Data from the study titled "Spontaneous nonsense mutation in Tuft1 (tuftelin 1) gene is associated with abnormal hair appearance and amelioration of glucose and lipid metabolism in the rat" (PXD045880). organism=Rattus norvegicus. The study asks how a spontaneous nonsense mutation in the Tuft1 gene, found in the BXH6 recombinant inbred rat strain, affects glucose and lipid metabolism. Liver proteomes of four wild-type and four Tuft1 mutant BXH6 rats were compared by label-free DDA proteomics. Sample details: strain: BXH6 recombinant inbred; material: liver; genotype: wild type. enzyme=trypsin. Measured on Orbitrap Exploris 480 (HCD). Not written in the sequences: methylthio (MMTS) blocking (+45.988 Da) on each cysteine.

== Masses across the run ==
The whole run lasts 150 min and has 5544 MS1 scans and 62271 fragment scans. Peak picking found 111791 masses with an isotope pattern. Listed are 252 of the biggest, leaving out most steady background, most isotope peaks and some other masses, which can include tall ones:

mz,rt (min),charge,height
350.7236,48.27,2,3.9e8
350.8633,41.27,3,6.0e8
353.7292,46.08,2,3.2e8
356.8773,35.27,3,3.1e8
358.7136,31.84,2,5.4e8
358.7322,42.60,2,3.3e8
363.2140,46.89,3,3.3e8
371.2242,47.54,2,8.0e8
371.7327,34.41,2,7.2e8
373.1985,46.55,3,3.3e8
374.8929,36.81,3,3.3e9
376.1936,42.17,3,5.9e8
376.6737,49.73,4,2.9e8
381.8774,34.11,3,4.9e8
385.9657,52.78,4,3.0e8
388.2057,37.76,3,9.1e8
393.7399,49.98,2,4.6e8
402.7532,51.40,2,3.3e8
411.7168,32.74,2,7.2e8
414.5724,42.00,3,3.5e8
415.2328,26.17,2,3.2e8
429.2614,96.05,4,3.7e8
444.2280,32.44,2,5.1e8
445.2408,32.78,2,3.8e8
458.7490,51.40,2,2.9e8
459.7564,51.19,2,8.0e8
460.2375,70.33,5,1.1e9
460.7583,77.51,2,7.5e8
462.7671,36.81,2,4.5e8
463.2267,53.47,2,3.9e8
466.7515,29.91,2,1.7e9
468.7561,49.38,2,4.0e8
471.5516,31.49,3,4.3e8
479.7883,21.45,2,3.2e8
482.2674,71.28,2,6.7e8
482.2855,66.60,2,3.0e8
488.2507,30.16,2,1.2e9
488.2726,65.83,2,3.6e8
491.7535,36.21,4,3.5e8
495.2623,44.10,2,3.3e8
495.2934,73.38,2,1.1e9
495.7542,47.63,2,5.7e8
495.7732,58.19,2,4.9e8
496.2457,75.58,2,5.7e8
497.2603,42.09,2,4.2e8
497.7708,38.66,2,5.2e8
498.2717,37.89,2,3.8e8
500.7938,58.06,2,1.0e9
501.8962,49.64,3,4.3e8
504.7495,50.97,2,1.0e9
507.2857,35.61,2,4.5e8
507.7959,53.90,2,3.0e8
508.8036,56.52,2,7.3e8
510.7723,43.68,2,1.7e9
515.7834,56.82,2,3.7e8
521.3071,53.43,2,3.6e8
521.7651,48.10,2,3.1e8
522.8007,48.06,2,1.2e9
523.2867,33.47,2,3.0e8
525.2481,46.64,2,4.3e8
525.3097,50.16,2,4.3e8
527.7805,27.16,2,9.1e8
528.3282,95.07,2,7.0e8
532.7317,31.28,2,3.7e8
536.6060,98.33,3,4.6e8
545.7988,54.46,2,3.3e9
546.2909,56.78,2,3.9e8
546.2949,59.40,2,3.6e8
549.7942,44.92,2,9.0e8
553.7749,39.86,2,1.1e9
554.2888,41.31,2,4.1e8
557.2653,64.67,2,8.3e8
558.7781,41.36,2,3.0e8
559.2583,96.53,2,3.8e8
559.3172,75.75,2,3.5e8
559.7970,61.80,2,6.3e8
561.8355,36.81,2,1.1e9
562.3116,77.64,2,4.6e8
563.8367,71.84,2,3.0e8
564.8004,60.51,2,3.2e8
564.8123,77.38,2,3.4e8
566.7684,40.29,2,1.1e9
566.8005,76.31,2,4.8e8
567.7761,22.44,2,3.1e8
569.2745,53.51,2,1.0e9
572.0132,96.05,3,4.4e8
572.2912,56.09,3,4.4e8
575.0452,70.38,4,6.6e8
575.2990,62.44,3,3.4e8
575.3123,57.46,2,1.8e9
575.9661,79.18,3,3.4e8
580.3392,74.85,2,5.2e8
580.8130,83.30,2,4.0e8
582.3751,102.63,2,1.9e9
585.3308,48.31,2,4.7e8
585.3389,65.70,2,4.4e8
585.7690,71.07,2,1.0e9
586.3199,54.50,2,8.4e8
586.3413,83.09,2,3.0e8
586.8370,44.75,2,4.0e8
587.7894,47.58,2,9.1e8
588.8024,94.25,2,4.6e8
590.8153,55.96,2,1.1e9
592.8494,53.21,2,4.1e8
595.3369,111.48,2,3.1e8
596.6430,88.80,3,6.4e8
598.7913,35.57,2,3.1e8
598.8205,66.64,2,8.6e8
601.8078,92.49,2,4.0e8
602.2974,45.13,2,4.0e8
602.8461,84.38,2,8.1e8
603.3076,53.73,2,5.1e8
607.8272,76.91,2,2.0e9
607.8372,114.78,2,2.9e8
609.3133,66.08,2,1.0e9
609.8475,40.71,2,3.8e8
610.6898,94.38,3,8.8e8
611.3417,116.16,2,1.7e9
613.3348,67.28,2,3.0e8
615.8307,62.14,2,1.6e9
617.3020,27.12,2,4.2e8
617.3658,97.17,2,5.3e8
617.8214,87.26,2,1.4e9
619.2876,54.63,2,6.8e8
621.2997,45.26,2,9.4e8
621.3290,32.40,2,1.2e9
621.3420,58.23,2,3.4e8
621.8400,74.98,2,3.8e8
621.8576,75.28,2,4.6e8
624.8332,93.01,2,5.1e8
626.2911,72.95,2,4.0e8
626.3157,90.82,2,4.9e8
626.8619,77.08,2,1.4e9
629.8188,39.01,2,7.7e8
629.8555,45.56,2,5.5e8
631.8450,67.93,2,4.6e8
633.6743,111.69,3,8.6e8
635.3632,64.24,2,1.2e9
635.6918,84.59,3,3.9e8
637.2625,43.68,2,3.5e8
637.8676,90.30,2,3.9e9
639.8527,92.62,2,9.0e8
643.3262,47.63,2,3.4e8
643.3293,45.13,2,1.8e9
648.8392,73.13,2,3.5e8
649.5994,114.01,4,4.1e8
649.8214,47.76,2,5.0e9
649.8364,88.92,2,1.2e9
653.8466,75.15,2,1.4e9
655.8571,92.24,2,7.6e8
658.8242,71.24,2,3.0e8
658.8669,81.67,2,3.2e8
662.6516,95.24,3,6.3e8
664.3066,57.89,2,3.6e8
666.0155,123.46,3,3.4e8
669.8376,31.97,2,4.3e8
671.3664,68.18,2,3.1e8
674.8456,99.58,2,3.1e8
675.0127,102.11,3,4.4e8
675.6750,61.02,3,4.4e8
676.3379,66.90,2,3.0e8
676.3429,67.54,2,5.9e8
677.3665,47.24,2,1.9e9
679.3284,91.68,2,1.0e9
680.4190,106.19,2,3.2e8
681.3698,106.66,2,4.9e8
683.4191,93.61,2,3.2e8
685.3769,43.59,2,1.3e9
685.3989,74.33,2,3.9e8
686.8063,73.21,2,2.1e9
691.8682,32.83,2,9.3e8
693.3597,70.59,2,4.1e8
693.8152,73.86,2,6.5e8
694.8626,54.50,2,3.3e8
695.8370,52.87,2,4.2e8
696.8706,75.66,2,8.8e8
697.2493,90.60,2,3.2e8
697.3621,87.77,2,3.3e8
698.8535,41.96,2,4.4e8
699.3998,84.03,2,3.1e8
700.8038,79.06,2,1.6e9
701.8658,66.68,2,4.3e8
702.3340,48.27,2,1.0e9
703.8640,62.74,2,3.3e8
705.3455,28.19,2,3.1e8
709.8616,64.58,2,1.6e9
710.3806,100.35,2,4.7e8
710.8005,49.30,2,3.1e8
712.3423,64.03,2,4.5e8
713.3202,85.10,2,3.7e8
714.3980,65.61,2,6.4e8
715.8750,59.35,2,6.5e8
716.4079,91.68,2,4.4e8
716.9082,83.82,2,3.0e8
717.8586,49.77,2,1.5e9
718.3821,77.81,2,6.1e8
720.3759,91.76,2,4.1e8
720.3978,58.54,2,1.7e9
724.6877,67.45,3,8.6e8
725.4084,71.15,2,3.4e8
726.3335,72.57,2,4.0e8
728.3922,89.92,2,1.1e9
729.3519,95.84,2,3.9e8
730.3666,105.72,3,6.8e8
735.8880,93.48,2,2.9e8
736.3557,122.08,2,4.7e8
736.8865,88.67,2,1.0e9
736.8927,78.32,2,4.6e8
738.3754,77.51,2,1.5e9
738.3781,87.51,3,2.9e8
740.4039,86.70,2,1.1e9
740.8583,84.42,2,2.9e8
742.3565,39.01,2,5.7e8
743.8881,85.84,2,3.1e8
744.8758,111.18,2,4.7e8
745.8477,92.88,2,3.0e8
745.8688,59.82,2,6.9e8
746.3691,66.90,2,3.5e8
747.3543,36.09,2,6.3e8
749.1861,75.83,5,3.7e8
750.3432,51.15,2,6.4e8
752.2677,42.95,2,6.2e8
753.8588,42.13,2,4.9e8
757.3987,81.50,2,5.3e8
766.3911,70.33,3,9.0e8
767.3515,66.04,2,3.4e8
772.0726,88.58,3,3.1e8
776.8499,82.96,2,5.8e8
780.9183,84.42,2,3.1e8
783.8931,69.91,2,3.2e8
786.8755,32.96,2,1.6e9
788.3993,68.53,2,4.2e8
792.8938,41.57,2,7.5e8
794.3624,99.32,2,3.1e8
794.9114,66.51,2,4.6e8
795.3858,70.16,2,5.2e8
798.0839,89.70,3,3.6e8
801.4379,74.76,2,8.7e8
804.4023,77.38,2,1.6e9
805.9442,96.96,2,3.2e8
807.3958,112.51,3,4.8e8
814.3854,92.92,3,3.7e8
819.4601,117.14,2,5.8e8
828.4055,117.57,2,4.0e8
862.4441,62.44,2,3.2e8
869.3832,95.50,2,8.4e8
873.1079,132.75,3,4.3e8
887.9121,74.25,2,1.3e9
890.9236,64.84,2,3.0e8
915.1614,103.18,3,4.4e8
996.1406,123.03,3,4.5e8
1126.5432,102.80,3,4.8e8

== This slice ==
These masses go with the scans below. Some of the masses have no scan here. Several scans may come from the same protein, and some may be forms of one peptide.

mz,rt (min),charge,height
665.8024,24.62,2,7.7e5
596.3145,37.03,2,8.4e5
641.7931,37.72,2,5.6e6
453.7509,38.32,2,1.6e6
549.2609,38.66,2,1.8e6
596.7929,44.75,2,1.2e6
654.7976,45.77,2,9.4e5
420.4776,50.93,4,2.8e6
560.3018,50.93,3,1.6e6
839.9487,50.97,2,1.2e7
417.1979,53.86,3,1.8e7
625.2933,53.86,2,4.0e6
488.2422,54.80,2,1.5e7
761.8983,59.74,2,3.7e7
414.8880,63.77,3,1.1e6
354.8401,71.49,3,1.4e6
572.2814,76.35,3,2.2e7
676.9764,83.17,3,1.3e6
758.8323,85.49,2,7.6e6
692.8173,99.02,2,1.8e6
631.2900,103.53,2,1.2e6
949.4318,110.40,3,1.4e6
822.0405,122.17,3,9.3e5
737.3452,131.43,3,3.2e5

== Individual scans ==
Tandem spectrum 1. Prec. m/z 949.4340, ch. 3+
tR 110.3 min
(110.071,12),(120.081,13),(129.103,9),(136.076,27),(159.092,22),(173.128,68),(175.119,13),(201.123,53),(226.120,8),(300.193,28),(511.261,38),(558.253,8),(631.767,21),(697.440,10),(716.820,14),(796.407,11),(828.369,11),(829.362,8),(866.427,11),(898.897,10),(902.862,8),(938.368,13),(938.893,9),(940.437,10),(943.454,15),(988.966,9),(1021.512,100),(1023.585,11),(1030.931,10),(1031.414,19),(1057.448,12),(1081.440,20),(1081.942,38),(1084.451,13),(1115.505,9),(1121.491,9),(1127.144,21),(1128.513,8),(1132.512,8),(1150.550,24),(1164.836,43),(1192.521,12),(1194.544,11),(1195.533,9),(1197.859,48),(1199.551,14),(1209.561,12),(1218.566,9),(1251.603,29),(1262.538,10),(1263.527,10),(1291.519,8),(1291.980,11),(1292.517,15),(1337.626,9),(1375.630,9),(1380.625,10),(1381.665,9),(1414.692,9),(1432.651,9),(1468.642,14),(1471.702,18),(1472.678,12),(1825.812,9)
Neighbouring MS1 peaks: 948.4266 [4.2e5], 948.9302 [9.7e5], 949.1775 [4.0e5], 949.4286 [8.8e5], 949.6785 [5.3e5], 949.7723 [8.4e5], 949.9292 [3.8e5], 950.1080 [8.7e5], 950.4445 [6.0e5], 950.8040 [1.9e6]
Interpretation: LDWSHNFTNM(ox)LGYTEPQFTELMR - 0.90
From: a variant or close relative of Citrate synthase, mitochondrial (Cs, Q8VHF5)
Fragment matches:
imm(H)	110.071
imm(F)	120.081
imm(Y)	136.076
imm(W)	159.092
y1	175.119
a2	201.123
internal-PQ	226.120
y8(2+)	511.261
b9(2+)	558.253
b10(2+)	631.767
b12(2+)	716.820
y6	796.407
y14(2+)	866.427
precursor-H2O(3+)	943.454
y8	1021.512
b9	1115.505
y9	1150.550
y10	1251.603
b10	1262.538
b11	1375.630
y11	1414.692
b12	1432.651
y12	1471.702
b15	1825.812

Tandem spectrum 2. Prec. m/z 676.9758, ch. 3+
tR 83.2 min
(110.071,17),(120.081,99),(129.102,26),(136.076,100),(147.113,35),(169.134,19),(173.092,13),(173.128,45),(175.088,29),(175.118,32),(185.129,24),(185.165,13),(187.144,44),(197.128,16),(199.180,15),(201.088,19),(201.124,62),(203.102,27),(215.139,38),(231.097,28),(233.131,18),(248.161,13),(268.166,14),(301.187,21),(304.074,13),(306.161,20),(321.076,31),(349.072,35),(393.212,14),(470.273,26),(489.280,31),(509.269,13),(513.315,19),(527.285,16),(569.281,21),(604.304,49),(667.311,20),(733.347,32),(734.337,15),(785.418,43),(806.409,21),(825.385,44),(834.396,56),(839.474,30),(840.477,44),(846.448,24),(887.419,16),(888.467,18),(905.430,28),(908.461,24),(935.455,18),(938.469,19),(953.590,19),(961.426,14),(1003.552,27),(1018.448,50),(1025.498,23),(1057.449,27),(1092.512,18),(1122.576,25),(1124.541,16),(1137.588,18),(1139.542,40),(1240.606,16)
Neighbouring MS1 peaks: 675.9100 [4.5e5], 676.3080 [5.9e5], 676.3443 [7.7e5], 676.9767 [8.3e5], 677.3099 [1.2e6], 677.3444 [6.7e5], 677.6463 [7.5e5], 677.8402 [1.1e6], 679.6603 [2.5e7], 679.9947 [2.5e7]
Interpretation: EALNVFGDDYATEDGTGVR - 0.99
From: UDP-glucose 4-epimerase (Gale, P18645)
Fragment matches:
imm(F)	120.081
imm(Y)	136.076
a2	173.092
y1	175.118
b2	201.088
y5	489.280
b5-H2O	509.269
b5	527.285
y6	604.304
y7	733.347
y8	834.396
y9-H2O	887.419
y9	905.430
b9	961.426

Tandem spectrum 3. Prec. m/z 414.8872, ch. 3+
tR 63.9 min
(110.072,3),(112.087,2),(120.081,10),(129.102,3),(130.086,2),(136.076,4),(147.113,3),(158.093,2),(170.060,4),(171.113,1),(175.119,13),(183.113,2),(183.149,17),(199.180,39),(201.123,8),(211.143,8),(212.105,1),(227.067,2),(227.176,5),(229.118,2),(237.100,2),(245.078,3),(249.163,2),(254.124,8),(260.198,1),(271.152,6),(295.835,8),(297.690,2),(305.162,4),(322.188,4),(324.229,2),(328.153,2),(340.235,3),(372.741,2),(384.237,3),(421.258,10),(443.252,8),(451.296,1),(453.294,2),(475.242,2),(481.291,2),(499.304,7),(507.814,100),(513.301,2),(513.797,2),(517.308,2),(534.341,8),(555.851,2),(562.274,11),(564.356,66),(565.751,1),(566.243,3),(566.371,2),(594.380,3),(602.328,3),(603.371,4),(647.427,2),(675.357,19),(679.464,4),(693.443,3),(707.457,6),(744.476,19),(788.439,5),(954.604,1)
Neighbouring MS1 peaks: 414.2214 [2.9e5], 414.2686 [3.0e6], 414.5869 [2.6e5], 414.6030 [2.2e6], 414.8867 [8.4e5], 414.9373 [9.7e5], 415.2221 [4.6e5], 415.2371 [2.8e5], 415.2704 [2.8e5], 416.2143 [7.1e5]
Interpretation: EDIPILSYHR - 0.99
From: Beta-galactoside alpha-2,6-sialyltransferase 1 (St6gal1, P13721)
Fragment matches:
imm(H)	110.072
imm(R-NH3)	112.087
imm(Y)	136.076
y1-NH3	158.093
y1	175.119
b2-H2O	227.067
b2	245.078
y7(3+)	295.835
y7(2+)	443.252
y3	475.242
y4	562.274
y5	675.357
y6	788.439
Probable second peptide in the scan: LINRPIIVFR (3+), giving b2 227.176, y2 322.188, y3 421.258, y4 534.341, y5 647.427, b6 707.457, y6 744.476

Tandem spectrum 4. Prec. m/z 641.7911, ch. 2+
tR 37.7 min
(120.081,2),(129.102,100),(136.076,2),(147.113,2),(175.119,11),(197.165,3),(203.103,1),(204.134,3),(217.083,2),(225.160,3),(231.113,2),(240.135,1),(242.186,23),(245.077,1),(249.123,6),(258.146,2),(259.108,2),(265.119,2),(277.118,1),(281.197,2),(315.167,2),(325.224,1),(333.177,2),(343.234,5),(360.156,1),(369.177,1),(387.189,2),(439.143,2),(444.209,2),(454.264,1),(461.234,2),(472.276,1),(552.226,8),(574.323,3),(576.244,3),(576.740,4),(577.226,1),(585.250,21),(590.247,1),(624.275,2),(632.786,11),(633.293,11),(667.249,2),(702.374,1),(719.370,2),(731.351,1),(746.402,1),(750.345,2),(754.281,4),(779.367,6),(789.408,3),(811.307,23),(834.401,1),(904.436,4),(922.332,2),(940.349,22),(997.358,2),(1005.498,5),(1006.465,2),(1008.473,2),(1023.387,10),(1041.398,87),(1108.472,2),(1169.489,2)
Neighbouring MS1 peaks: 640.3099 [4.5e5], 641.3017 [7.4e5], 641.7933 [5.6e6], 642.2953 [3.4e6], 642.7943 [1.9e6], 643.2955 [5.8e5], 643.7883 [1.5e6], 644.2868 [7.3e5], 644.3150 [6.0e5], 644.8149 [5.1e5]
Interpretation: LKTEGSDLCDR - 0.99
From: Dolichyl-diphosphooligosaccharide--protein glycosyltransferase subunit 1 (Rpn1, P07153)
Fragment matches:
y1	175.119
b2-NH3	225.160
b2	242.186
b3-H2O	325.224
b3	343.234
y3	439.143
b4-H2O	454.264
b4	472.276
y4	552.226
y10-H2O(2+)	576.244
y10-NH3(2+)	576.740
y10(2+)	585.250
precursor-H2O(2+)	632.786
precursor-H2O(2+) isotope	633.293
y5	667.249
b7	731.351
y6	754.281
y7	811.307
y8-H2O	922.332
y8	940.349
y9-H2O	1023.387
y9	1041.398
b10	1108.472
y10	1169.489
Probable second peptide in the scan: EFTDSQLQEGK (2+), giving y1 147.113, y2 204.134, b2 277.118, y3 333.177, y4 461.234, y5 574.323, y6 702.374, y7 789.408, y8 904.436

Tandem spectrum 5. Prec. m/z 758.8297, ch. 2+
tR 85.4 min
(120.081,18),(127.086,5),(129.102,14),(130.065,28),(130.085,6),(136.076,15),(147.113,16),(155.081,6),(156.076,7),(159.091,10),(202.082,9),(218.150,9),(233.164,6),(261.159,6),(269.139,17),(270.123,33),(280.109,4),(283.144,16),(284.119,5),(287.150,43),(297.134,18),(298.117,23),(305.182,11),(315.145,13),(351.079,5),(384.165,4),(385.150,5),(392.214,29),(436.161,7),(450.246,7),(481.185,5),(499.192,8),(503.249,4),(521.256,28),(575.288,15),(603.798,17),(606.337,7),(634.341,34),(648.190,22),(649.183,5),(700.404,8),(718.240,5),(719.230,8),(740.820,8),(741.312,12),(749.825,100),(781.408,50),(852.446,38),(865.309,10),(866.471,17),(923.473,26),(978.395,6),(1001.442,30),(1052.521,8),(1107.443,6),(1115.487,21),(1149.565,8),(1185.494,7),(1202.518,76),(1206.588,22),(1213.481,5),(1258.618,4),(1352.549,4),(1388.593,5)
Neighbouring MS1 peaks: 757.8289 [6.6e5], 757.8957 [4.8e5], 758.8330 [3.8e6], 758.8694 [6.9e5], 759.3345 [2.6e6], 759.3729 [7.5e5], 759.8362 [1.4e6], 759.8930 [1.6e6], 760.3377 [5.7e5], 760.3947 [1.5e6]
Interpretation: QWSNCAFLESSAK - 0.99
From: Ras-related protein Rap-1b (Rap1b, Q62636)
Fragment matches:
imm(F)	120.081
y1-H2O	129.102
y1-NH3	130.085
y1	147.113
imm(W)	159.091
internal-SN	202.082
y2	218.150
internal-FL-CO	233.164
internal-FL	261.159
a2	287.150
b2-H2O	297.134
b2-NH3	298.117
y3	305.182
b2	315.145
internal-SNC	351.079
b3-H2O	384.165
b3-NH3	385.150
y4	392.214
b4-NH3	499.192
y5-H2O	503.249
y5	521.256
y6	634.341
b5-NH3	648.190
b6-H2O	718.240
b6-NH3	719.230
precursor-H2O(2+)	749.825
y7	781.408
y8	852.446
b7-H2O	865.309
b8-H2O	978.395
y9	1001.442
b9-H2O	1107.443
y10	1115.487
y11-NH3	1185.494
y11	1202.518
b12-H2O	1352.549
y12	1388.593

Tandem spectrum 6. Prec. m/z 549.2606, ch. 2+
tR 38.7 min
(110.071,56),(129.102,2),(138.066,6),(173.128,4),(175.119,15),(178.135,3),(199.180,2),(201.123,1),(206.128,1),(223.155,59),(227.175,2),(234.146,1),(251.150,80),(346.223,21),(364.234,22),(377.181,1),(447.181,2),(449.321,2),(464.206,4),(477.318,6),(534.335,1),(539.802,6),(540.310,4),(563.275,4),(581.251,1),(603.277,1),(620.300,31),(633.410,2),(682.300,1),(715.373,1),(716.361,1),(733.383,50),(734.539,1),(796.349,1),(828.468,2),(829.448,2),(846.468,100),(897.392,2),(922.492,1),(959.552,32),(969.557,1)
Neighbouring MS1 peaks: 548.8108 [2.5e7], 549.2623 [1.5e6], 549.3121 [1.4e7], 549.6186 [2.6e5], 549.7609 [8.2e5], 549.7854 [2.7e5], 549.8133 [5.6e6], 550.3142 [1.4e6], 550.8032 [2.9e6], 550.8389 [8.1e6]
Interpretation: SLTNTFGDDK - 0.90
From: DIS3-like exonuclease 2 (Dis3l2, A0A0G2K6W6)
Fragment matches:
y1-H2O	129.102
a2	173.128
b2	201.123
y5	581.251
y6	682.300
y7	796.349
y8	897.392

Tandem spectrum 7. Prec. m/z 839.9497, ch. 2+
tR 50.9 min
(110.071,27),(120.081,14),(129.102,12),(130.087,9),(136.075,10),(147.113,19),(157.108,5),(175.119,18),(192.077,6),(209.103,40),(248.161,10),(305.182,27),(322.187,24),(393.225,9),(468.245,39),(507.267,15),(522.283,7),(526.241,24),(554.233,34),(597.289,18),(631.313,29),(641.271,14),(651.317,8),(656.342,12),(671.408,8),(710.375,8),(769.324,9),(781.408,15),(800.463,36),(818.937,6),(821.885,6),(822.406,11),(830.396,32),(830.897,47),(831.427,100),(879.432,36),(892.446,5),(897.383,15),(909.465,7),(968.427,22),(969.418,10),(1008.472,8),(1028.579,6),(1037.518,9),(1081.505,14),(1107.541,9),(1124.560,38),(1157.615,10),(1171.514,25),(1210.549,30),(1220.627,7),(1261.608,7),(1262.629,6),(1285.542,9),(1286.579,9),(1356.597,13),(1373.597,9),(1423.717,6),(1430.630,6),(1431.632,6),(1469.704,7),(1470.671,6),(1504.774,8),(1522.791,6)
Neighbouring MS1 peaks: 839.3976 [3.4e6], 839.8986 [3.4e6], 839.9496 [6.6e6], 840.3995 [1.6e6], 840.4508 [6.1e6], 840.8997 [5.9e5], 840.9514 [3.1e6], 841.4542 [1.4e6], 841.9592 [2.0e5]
Interpretation: RVHEEIDEVIGQVR - 0.99
From: Cytochrome P450 2D26 (Cyp2d26, P10634)
Fragment matches:
imm(H)	110.071
y1-H2O	157.108
y1	175.119
b4	522.283
b5	651.317
y7	800.463
precursor-NH3(2+)	831.427
b7	879.432
b8	1008.472
y9	1028.579
b9	1107.541
y10	1157.615
b10	1220.627
y12	1423.717
b13	1504.774
y13	1522.791

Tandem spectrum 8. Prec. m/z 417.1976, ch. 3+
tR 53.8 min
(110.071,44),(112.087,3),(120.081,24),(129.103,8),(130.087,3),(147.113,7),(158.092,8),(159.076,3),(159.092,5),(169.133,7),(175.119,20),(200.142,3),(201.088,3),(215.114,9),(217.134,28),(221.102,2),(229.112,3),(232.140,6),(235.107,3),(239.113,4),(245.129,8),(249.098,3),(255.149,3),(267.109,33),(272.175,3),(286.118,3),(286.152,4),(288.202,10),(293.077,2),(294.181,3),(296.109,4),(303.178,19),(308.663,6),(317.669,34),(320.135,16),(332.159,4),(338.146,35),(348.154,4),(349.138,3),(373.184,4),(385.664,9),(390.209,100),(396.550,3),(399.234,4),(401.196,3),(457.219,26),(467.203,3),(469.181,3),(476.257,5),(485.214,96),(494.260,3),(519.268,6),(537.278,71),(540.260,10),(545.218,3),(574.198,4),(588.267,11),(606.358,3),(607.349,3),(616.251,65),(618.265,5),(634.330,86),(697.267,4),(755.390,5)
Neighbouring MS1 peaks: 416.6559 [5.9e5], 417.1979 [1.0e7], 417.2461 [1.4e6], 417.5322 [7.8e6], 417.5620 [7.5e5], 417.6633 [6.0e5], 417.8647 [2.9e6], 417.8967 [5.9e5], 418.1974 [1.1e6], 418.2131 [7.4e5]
Interpretation: HEAFMPFSAGR - 0.99
From: Cytochrome P450 2D26 (Cyp2d26, P10634) (or a close relative)
Fragment matches:
imm(H)	110.071
imm(R-NH3)	112.087
imm(F)	120.081
y1-NH3	158.092
internal-SA	159.076
y1	175.119
internal-EA	201.088
y2-NH3	215.114
internal-PF-CO	217.134
y2	232.140
internal-FS	235.107
a2	239.113
internal-PF	245.129
b2-H2O	249.098
b2	267.109
y3-NH3	286.152
y3	303.178
y6-H2O(2+)	308.663
y6(2+)	317.669
b3-H2O	320.135
internal-PFS	332.159
b3	338.146
b6-H2O(2+)	348.154
y4-NH3	373.184
y4	390.209
a4	457.219
b4-H2O	467.203
b4	485.214
y5-H2O	519.268
y5	537.278
b5	616.251
y6	634.330

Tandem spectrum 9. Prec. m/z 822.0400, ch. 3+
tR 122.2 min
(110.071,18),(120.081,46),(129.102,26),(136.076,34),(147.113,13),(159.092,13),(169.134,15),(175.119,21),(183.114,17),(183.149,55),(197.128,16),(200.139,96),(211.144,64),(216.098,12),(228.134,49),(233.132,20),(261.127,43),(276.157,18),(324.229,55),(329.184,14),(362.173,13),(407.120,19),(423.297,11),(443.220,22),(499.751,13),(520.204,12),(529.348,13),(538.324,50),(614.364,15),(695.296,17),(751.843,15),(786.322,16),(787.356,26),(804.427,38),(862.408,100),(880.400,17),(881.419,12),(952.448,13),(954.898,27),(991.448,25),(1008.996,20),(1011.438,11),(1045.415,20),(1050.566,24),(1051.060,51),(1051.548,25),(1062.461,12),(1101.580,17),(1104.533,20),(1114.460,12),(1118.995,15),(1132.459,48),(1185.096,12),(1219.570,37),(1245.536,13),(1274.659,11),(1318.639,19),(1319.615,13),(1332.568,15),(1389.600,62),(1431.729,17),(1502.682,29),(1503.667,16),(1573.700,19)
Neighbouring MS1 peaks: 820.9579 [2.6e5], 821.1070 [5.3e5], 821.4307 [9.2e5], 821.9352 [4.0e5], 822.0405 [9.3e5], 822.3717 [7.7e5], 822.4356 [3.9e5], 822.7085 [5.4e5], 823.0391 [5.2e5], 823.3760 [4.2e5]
Interpretation: NLNTLCWAIGSISGAMHEEDEK - 0.99
From: Exportin-1 (Xpo1, Q80U96)
Fragment matches:
imm(H)	110.071
y1-H2O	129.102
y1	147.113
imm(W)	159.092
a2	200.139
internal-SGA	216.098
b2	228.134
y2	276.157
internal-LNT	329.184
internal-CWA	407.120
b4	443.220
internal-LCWA	520.204
y13(2+)	695.296
y14(2+)	751.843
y6	786.322
y15(2+)	787.356
y16(2+)	880.400
y17(2+)	954.898
y18(2+)	1011.438
y9	1045.415
y10-H2O	1114.460
y20(2+)	1118.995
y10	1132.459
b11	1219.570
y11	1245.536
y12	1332.568
y13	1389.600
y14	1502.682
y15	1573.700

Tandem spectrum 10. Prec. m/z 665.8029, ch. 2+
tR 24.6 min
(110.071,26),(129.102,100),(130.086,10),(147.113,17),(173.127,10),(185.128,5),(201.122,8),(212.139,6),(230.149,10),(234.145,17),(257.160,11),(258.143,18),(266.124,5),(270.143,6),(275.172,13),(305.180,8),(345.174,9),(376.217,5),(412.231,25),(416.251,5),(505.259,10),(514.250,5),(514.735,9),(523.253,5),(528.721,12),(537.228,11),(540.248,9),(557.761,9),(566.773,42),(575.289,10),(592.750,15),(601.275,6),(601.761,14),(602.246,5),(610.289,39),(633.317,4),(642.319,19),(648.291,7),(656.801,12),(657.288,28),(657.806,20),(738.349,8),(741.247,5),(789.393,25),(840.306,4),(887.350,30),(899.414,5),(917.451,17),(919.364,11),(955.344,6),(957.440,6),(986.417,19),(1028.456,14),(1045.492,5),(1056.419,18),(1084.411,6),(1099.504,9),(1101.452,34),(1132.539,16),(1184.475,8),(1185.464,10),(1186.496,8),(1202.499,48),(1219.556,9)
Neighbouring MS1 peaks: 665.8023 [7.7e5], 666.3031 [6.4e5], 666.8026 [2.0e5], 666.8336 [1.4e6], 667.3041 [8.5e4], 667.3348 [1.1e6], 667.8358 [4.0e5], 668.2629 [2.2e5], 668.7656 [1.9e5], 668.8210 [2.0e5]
Interpretation: KTDVCYYHQK - 0.99
From: Beta-galactoside alpha-2,6-sialyltransferase 1 (St6gal1, P13721)
Fragment matches:
imm(H)	110.071
y1-H2O	129.102
y1-NH3	130.086
y1	147.113
b2-H2O	212.139
b2	230.149
y2-H2O	257.160
y2-NH3	258.143
internal-HQ	266.124
y2	275.172
b3	345.174
y3	412.231
b8(2+)	528.721
y4	575.289
b9(2+)	592.750
y9(2+)	601.761
precursor-H2O(2+)	656.801
precursor-NH3(2+)	657.288
y5	738.349
y6	887.350
b7	919.364
y7	986.417
b8	1056.419
y8-NH3	1084.411
y8	1101.452
b9	1184.475
y9-NH3	1185.464
y9	1202.499

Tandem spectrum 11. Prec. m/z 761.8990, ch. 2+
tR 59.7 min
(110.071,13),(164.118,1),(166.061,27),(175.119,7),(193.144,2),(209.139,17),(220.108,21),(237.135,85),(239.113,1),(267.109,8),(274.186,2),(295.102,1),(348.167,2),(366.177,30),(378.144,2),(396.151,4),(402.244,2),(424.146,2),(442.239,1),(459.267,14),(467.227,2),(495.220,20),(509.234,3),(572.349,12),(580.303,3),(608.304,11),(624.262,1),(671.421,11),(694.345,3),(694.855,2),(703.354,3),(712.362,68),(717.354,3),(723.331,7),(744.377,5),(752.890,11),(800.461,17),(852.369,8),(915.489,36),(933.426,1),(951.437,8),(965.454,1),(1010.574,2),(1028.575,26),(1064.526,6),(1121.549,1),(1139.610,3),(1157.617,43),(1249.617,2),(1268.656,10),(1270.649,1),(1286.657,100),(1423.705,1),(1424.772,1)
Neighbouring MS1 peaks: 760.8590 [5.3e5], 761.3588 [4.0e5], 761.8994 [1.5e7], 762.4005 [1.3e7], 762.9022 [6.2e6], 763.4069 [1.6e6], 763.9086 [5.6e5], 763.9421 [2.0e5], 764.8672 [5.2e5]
Relative to scan 7, this peptide measures about 156.10 Da lighter. Recurring here: that scan's y1, y7, y9, y10 and y12. Shifted by that mass: scan 7's b4 to 366.177 (b3 here), b5 to 495.220 (b4 here), b7 to 723.331 (b6 here), b8 to 852.369 (b7 here), b9 to 951.437 (b8 here).
Interpretation: VHEEIDEVIGQVR - 0.99
From: Cytochrome P450 2D26 (Cyp2d26, P10634)
Fragment matches:
imm(H)	110.071
y1	175.119
a2	209.139
b2	237.135
internal-HE-CO	239.113
internal-HE	267.109
y2	274.186
b3-H2O	348.167
b3	366.177
internal-HEE	396.151
y3	402.244
y4-NH3	442.239
y4	459.267
a4	467.227
b4	495.220
internal-HEEI	509.234
y5	572.349
b5	608.304
y6	671.421
y12-H2O(2+)	703.354
y12(2+)	712.362
b6	723.331
precursor-H2O(2+)	752.890
y7	800.461
b7	852.369
y8	915.489
b8-H2O	933.426
b8	951.437
y9	1028.575
b9	1064.526
b10	1121.549
y10-H2O	1139.610
y10	1157.617
y11-H2O	1268.656
y11	1286.657
y12	1423.705

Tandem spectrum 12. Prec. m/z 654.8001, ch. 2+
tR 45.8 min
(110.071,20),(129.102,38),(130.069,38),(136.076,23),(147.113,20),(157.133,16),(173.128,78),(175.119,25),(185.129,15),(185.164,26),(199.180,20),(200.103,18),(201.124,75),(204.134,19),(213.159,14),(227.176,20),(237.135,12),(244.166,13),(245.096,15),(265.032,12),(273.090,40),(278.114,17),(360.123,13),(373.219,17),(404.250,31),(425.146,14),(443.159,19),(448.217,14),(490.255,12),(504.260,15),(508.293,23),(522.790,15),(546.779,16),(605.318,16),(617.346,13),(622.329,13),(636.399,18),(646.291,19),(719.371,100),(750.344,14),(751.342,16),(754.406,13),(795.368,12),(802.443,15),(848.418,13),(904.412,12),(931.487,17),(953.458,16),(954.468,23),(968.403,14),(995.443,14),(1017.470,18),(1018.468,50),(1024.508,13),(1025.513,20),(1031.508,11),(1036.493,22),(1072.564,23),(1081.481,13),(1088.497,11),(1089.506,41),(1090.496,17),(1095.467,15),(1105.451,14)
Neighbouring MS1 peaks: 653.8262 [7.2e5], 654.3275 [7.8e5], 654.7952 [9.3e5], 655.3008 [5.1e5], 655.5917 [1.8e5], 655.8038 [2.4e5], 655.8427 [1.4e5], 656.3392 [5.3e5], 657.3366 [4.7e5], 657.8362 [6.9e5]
Interpretation: CDLEDERVVGK - 0.90
From: Ras-related protein Rap-1b (Rap1b, Q62636) (or a close relative)
Fragment matches:
y1-H2O	129.102
y1	147.113
y2	204.134
b2	265.032
y9(2+)	522.790
precursor-NH3(2+)	646.291
y7	802.443
y8	931.487

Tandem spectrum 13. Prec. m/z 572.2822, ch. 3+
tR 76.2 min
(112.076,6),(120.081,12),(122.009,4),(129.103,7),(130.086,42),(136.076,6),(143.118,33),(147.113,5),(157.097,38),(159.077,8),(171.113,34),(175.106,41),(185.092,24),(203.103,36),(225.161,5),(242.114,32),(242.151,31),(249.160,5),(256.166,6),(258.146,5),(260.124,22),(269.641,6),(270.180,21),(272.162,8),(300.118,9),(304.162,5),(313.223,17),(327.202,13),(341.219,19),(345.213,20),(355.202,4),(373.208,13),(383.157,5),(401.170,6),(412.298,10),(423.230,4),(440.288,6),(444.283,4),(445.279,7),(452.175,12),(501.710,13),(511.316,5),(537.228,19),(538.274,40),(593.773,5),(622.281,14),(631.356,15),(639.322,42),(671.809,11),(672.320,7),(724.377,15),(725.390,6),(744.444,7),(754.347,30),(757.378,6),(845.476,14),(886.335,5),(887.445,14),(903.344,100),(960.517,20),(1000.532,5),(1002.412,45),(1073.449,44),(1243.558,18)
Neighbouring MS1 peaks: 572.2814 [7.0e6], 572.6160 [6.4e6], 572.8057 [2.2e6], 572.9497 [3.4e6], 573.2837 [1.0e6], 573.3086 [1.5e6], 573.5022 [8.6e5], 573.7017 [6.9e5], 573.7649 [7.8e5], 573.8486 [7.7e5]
Interpretation: TTGLVGLAVCDTPHER - 0.99
From: NADH dehydrogenase [ubiquinone] 1 alpha subcomplex subunit 5 (Ndufa5, Q63362)
Fragment matches:
internal-VG-CO	129.103
internal-GL-CO	143.118
internal-VG	157.097
internal-TG	159.077
internal-GL	171.113
a2	175.106
b2-H2O	185.092
b2	203.103
b3-H2O	242.114
internal-GLA	242.151
b3	260.124
y4(2+)	269.641
internal-GLV	270.180
internal-TGL	272.162
y2	304.162
internal-GLVG	327.202
internal-VGLA	341.219
a4	345.213
b4-H2O	355.202
b4	373.208
y7(2+)	452.175
y8(2+)	501.710
y9(2+)	537.228
y4	538.274
y10(2+)	593.773
y11(2+)	622.281
y5	639.322
y12(2+)	671.809
y6	754.347
y7	903.344
y8	1002.412
y9	1073.449
y11	1243.558

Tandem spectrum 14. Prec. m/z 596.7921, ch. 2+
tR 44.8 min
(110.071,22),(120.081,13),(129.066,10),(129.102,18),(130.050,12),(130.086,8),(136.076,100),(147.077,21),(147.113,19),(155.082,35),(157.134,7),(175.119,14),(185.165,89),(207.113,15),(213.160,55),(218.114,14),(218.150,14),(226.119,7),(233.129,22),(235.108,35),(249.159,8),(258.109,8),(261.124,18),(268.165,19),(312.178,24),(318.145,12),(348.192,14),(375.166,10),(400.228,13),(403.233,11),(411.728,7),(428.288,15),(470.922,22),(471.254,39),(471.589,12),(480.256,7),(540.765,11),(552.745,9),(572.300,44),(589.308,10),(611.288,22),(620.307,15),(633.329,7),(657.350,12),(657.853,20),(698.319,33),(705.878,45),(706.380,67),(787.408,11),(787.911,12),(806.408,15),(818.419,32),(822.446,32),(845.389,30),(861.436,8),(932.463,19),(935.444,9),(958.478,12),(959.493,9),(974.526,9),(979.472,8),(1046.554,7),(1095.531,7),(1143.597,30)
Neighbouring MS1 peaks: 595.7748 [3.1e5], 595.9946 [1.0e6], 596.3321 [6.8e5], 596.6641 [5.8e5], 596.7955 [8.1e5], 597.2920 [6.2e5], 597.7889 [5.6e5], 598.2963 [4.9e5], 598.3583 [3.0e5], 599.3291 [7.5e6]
Interpretation: YALFSPSDHR - 0.99
From: DIS3-like exonuclease 2 (Dis3l2, A0A0G2K6W6)
Fragment matches:
imm(H)	110.071
imm(F)	120.081
imm(Y)	136.076
y1	175.119
a2	207.113
b2	235.108
y2	312.178
b3	348.192
y5	611.288
y6	698.319
y7	845.389
y8	958.478

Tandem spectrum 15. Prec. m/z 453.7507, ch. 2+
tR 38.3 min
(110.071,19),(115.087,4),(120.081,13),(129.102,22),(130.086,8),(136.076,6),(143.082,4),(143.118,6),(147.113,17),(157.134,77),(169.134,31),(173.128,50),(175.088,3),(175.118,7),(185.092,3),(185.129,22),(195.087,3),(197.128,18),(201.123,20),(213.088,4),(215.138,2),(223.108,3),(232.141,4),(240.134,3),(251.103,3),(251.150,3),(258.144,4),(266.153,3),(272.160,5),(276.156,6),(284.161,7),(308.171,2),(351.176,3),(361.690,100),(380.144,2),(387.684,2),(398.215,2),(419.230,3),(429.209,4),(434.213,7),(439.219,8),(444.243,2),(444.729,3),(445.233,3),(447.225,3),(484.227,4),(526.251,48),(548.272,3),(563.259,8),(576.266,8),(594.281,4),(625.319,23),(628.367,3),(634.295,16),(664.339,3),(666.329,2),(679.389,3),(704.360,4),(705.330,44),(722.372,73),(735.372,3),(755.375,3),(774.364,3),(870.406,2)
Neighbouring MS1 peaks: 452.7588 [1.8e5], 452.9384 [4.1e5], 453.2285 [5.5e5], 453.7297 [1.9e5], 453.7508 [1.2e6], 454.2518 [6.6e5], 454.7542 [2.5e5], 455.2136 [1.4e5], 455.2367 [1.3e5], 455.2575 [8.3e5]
Interpretation: ALPVSYEK - 0.99
From: Complement component C9 (C9, Q62930)
Fragment matches:
y1-H2O	129.102
y1-NH3	130.086
imm(Y)	136.076
y1	147.113
a2	157.134
internal-PV-CO	169.134
b2	185.129
internal-PV	197.128
internal-SY-CO	223.108
internal-SY	251.103
y2-H2O	258.144
y2	276.156
internal-PVS	284.161
y6(2+)	361.690
internal-SYE	380.144
y3	439.219
precursor-NH3(2+)	445.233
internal-PVSY	447.225
y4	526.251
internal-PVSYE	576.266
y5	625.319
y6-H2O	704.360
y6	722.372

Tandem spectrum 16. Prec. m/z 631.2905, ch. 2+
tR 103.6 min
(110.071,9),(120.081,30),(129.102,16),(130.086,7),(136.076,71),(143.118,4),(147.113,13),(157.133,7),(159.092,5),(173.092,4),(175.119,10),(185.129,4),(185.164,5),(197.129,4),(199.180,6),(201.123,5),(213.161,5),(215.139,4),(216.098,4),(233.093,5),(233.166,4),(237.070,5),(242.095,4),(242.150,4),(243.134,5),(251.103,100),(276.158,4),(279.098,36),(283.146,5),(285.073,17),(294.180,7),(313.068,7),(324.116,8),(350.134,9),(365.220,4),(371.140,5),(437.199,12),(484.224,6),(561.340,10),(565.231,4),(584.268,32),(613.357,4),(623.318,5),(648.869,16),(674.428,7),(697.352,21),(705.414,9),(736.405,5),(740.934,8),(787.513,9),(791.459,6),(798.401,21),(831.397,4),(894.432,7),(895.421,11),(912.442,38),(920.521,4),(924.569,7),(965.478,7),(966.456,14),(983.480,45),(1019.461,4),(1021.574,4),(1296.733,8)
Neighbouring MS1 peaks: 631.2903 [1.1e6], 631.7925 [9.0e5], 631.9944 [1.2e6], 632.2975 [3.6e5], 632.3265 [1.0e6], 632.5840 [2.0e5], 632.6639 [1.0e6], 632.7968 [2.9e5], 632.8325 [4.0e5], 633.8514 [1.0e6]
Interpretation: DYANTLFICR - 0.99
From: DIS3-like exonuclease 2 (Dis3l2, A0A0G2K6W6)
Fragment matches:
imm(F)	120.081
imm(Y)	136.076
y1	175.119
internal-TL-H2O	197.129
internal-TL	215.139
internal-NT	216.098
a2	251.103
b2	279.098
y2	324.116
b3	350.134
y3	437.199
y4	584.268
y5	697.352
y6	798.401
y7-H2O	894.432
y7-NH3	895.421
y7	912.442
y8-H2O	965.478
y8-NH3	966.456
y8	983.480
Probable second peptide in the scan: YCTAISGDLHILPVAFK (3+), giving y1 147.113, y2 294.180, b2 313.068, y3 365.220, y5 561.340, y6 674.428, y8 924.569, y12 1296.733

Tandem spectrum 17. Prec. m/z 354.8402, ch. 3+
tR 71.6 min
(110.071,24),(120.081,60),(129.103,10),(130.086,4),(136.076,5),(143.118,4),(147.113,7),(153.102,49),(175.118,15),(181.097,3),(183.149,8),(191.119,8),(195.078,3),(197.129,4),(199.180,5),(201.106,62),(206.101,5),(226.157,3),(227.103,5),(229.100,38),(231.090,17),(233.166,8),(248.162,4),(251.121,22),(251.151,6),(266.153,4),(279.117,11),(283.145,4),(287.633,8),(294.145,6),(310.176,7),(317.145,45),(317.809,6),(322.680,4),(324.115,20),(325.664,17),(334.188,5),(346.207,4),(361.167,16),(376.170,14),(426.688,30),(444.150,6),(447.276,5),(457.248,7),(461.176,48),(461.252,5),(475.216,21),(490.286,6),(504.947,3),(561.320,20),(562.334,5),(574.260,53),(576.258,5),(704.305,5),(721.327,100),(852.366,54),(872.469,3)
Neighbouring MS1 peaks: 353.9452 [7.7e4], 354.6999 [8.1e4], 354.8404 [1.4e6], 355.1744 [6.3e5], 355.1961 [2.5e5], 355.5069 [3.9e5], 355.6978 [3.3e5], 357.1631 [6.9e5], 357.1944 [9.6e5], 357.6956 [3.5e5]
Interpretation: LPMFLHCR - 0.99
From: Deoxyribonuclease TATDN1 (Tatdn1, A0A8I6AHP3)
Fragment matches:
imm(H)	110.071
imm(F)	120.081
y1	175.118
a2	183.149
internal-PM-CO	201.106
internal-PM	229.100
y3(2+)	231.090
internal-LH	251.151
y4-NH3(2+)	279.117
y4(2+)	287.633
y7(3+)	317.145
y2	324.115
y5(2+)	361.167
internal-PMF	376.170
y6(2+)	426.688
y3-NH3	444.150
y3	461.176
y7(2+)	475.216
y4	574.260
y5-NH3	704.305
y5	721.327
y6	852.366

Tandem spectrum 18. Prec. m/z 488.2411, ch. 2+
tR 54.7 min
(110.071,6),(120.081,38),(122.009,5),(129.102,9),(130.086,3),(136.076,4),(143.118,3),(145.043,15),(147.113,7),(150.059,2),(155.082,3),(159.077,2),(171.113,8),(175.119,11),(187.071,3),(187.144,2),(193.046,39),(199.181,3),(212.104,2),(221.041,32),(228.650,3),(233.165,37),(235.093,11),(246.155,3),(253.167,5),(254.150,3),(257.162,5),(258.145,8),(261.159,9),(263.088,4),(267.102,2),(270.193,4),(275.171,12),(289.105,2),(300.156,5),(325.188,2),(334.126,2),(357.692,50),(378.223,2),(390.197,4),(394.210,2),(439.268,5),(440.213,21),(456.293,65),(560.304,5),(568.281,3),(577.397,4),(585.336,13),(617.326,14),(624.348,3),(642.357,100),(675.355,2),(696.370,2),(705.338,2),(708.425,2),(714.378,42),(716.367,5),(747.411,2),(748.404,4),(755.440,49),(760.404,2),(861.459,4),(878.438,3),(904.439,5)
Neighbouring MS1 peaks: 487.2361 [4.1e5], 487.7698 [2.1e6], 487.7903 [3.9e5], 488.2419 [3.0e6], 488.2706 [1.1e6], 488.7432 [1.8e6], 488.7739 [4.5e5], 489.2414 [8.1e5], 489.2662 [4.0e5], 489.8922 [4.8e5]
Interpretation: ACLGEPLAR - 0.99
From: Cytochrome P450 2D26 (Cyp2d26, P10634) (or a close relative)
Fragment matches:
internal-LG-CO	143.118
internal-GE-CO	159.077
internal-LG	171.113
y1	175.119
internal-GE	187.071
a2	193.046
b2	221.041
y4(2+)	228.650
internal-CL-CO	235.093
y2	246.155
internal-CL	263.088
internal-LGE	300.156
b3	334.126
y7(2+)	378.223
y4-NH3	439.268
y4	456.293
y5	585.336
y6-H2O	624.348
y6	642.357
y7	755.440
y8	904.439

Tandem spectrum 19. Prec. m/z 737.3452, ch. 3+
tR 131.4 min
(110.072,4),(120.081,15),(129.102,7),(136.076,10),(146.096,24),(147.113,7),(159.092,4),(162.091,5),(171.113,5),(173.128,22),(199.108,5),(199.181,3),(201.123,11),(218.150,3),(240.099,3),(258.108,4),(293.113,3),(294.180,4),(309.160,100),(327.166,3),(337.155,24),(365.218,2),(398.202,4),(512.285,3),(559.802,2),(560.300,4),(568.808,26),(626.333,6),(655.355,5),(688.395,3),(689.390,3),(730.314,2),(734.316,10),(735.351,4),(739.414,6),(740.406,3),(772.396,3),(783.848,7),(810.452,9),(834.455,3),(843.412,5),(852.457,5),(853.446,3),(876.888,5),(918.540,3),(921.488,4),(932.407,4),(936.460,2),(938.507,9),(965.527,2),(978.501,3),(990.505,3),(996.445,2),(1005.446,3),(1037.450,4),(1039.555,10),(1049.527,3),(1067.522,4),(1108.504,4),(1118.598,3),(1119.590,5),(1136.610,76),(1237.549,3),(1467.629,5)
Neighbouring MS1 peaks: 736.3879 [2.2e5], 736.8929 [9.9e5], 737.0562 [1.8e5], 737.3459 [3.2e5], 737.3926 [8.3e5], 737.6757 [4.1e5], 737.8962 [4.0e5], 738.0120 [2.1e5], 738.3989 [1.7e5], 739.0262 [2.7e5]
Interpretation: SLEQWVTEEAGHLCDTFAK - 0.90
From: Cytochrome P450 2D26 (Cyp2d26, P10634)
Fragment matches:
imm(H)	110.072
imm(F)	120.081
y1-H2O	129.102
y1	147.113
imm(W)	159.092
a2	173.128
b2	201.123
y2	218.150
internal-EAG-H2O	240.099
internal-EAG	258.108
y3	365.218
y13(2+)	734.316
y14(2+)	783.848
y15(2+)	876.888
y16-NH3(2+)	932.407
y17-H2O(2+)	996.445
y17(2+)	1005.446
y9	1037.450
y10	1108.504
y11	1237.549
y13	1467.629

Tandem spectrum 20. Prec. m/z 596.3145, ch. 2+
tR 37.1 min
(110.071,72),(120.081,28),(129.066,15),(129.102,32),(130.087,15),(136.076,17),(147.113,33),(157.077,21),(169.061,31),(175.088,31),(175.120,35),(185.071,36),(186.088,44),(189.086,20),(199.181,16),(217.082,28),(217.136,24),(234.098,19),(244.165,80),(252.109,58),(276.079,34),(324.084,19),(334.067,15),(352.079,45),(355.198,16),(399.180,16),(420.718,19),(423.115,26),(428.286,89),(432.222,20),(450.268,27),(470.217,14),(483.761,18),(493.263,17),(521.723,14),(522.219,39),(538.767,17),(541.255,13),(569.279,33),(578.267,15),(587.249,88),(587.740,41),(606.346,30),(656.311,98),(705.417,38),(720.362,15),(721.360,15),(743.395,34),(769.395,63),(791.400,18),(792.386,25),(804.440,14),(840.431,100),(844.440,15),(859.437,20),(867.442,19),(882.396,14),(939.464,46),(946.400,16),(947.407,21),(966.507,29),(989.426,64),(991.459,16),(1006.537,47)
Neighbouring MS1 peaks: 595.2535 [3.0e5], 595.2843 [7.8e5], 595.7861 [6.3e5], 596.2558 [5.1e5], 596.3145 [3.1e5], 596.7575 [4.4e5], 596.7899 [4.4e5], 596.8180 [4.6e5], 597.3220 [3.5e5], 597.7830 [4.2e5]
Interpretation: GQSDVVLSATSK - 0.90
From: Aftiphilin (Aftph, A0A8I5ZX25)
Fragment matches:
y1-H2O	129.102
y1-NH3	130.087
y1	147.113
b2-NH3	169.061
b2	186.088
y5	493.263
y6	606.346
y7	705.417
y10	1006.537
Probable second peptide in the scan: GGHFAAFEEPK (2+), giving y2 244.165, b3 252.109, b4 399.180, b5 470.217, b6 541.255, y6 720.362, b9 946.400

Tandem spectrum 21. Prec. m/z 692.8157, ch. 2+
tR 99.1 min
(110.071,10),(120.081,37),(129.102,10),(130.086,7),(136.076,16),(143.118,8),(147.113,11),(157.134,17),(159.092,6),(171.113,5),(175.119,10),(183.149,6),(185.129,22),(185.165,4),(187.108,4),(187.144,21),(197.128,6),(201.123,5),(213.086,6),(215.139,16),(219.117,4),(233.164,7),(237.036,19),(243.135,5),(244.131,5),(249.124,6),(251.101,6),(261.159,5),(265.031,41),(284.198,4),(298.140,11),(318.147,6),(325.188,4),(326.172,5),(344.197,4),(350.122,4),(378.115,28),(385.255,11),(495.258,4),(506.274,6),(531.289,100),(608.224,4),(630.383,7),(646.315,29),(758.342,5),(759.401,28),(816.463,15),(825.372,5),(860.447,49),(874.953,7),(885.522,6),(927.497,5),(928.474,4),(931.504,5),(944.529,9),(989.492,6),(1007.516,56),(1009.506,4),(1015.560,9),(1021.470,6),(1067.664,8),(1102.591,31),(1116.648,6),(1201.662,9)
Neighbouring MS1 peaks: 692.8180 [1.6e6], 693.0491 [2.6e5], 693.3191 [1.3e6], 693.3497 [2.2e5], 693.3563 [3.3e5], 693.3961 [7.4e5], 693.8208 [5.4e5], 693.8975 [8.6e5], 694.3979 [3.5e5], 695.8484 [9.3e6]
Interpretation: DCIFTIDPSTAR - 0.99
From: DIS3-like exonuclease 2 (Dis3l2, A0A0G2K6W6)
Fragment matches:
imm(F)	120.081
y1	175.119
internal-TI-CO	187.144
internal-TI-H2O	197.128
internal-DP	213.086
internal-TI	215.139
internal-IF-CO	233.164
a2	237.036
internal-FT	249.124
internal-IF	261.159
b2	265.031
internal-IDP	326.172
a3	350.122
b3	378.115
y9-H2O(2+)	495.258
y5	531.289
b5-H2O	608.224
y6	646.315
y7	759.401
y8	860.447
y9	1007.516
y10-H2O	1102.591
Probable second peptide in the scan: ALVSAQWVAEALK (2+), giving y1 147.113, b2 185.129, b3 284.198, y6 630.383, y7 816.463, y9 1015.560, y11 1201.662

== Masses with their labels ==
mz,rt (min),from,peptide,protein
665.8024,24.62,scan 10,KTDVCYYHQK,St6gal1
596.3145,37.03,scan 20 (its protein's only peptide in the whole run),GQSDVVLSATSK,Aftph (rests on one peptide)
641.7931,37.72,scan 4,LKTEGSDLCDR,Rpn1
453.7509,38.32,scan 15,ALPVSYEK,C9
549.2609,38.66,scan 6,SLTNTFGDDK,Dis3l2
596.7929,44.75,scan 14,YALFSPSDHR,Dis3l2
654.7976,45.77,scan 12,CDLEDERVVGK,Rap1b (or a close relative)
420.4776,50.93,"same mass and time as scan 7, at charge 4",RVHEEIDEVIGQVR,Cyp2d26
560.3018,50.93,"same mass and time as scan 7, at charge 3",RVHEEIDEVIGQVR,Cyp2d26
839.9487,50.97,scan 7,RVHEEIDEVIGQVR,Cyp2d26
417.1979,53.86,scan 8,HEAFMPFSAGR,Cyp2d26 (or a close relative)
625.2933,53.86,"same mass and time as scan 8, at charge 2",HEAFMPFSAGR,Cyp2d26 (or a close relative)
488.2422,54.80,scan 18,ACLGEPLAR,Cyp2d26 (or a close relative)
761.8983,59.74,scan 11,VHEEIDEVIGQVR,Cyp2d26
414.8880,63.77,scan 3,EDIPILSYHR,St6gal1
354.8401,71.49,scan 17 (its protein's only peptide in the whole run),LPMFLHCR,Tatdn1 (rests on one peptide)
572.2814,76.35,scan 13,TTGLVGLAVCDTPHER,Ndufa5
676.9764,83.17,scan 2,EALNVFGDDYATEDGTGVR,Gale
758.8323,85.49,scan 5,QWSNCAFLESSAK,Rap1b
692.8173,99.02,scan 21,DCIFTIDPSTAR,Dis3l2
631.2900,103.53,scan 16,DYANTLFICR,Dis3l2
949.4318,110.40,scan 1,LDWSHNFTNM(ox)LGYTEPQFTELMR,a variant or close relative of Cs
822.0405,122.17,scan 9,NLNTLCWAIGSISGAMHEEDEK,Xpo1
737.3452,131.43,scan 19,SLEQWVTEEAGHLCDTFAK,Cyp2d26

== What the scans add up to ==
- Scans 3 and 10: 2 peptides of Beta-galactoside alpha-2,6-sialyltransferase 1 (St6gal1, P13721). These scans cover residues 70-79 and 346-355 of its 403 residues.
- Scans 5 and 12: 2 peptides of Ras-related protein Rap-1b (Rap1b, Q62636). These scans cover residues 118-128 and 137-149 of its 184 residues. 1 of the peptides could also come from a close relative.
- Scans 6, 14, 16 and 21: 4 peptides of DIS3-like exonuclease 2 (Dis3l2, A0A0G2K6W6). These scans cover residues 277-286, 307-316, 389-400 and 655-664 of its 890 residues.
- Scans 7, 8, 11, 18 and 19: 5 peptides of Cytochrome P450 2D26 (Cyp2d26, P10634). These scans cover residues 151-169, 333-346, 433-443 and 445-453 of its 500 residues. 2 of the peptides could also come from a close relative.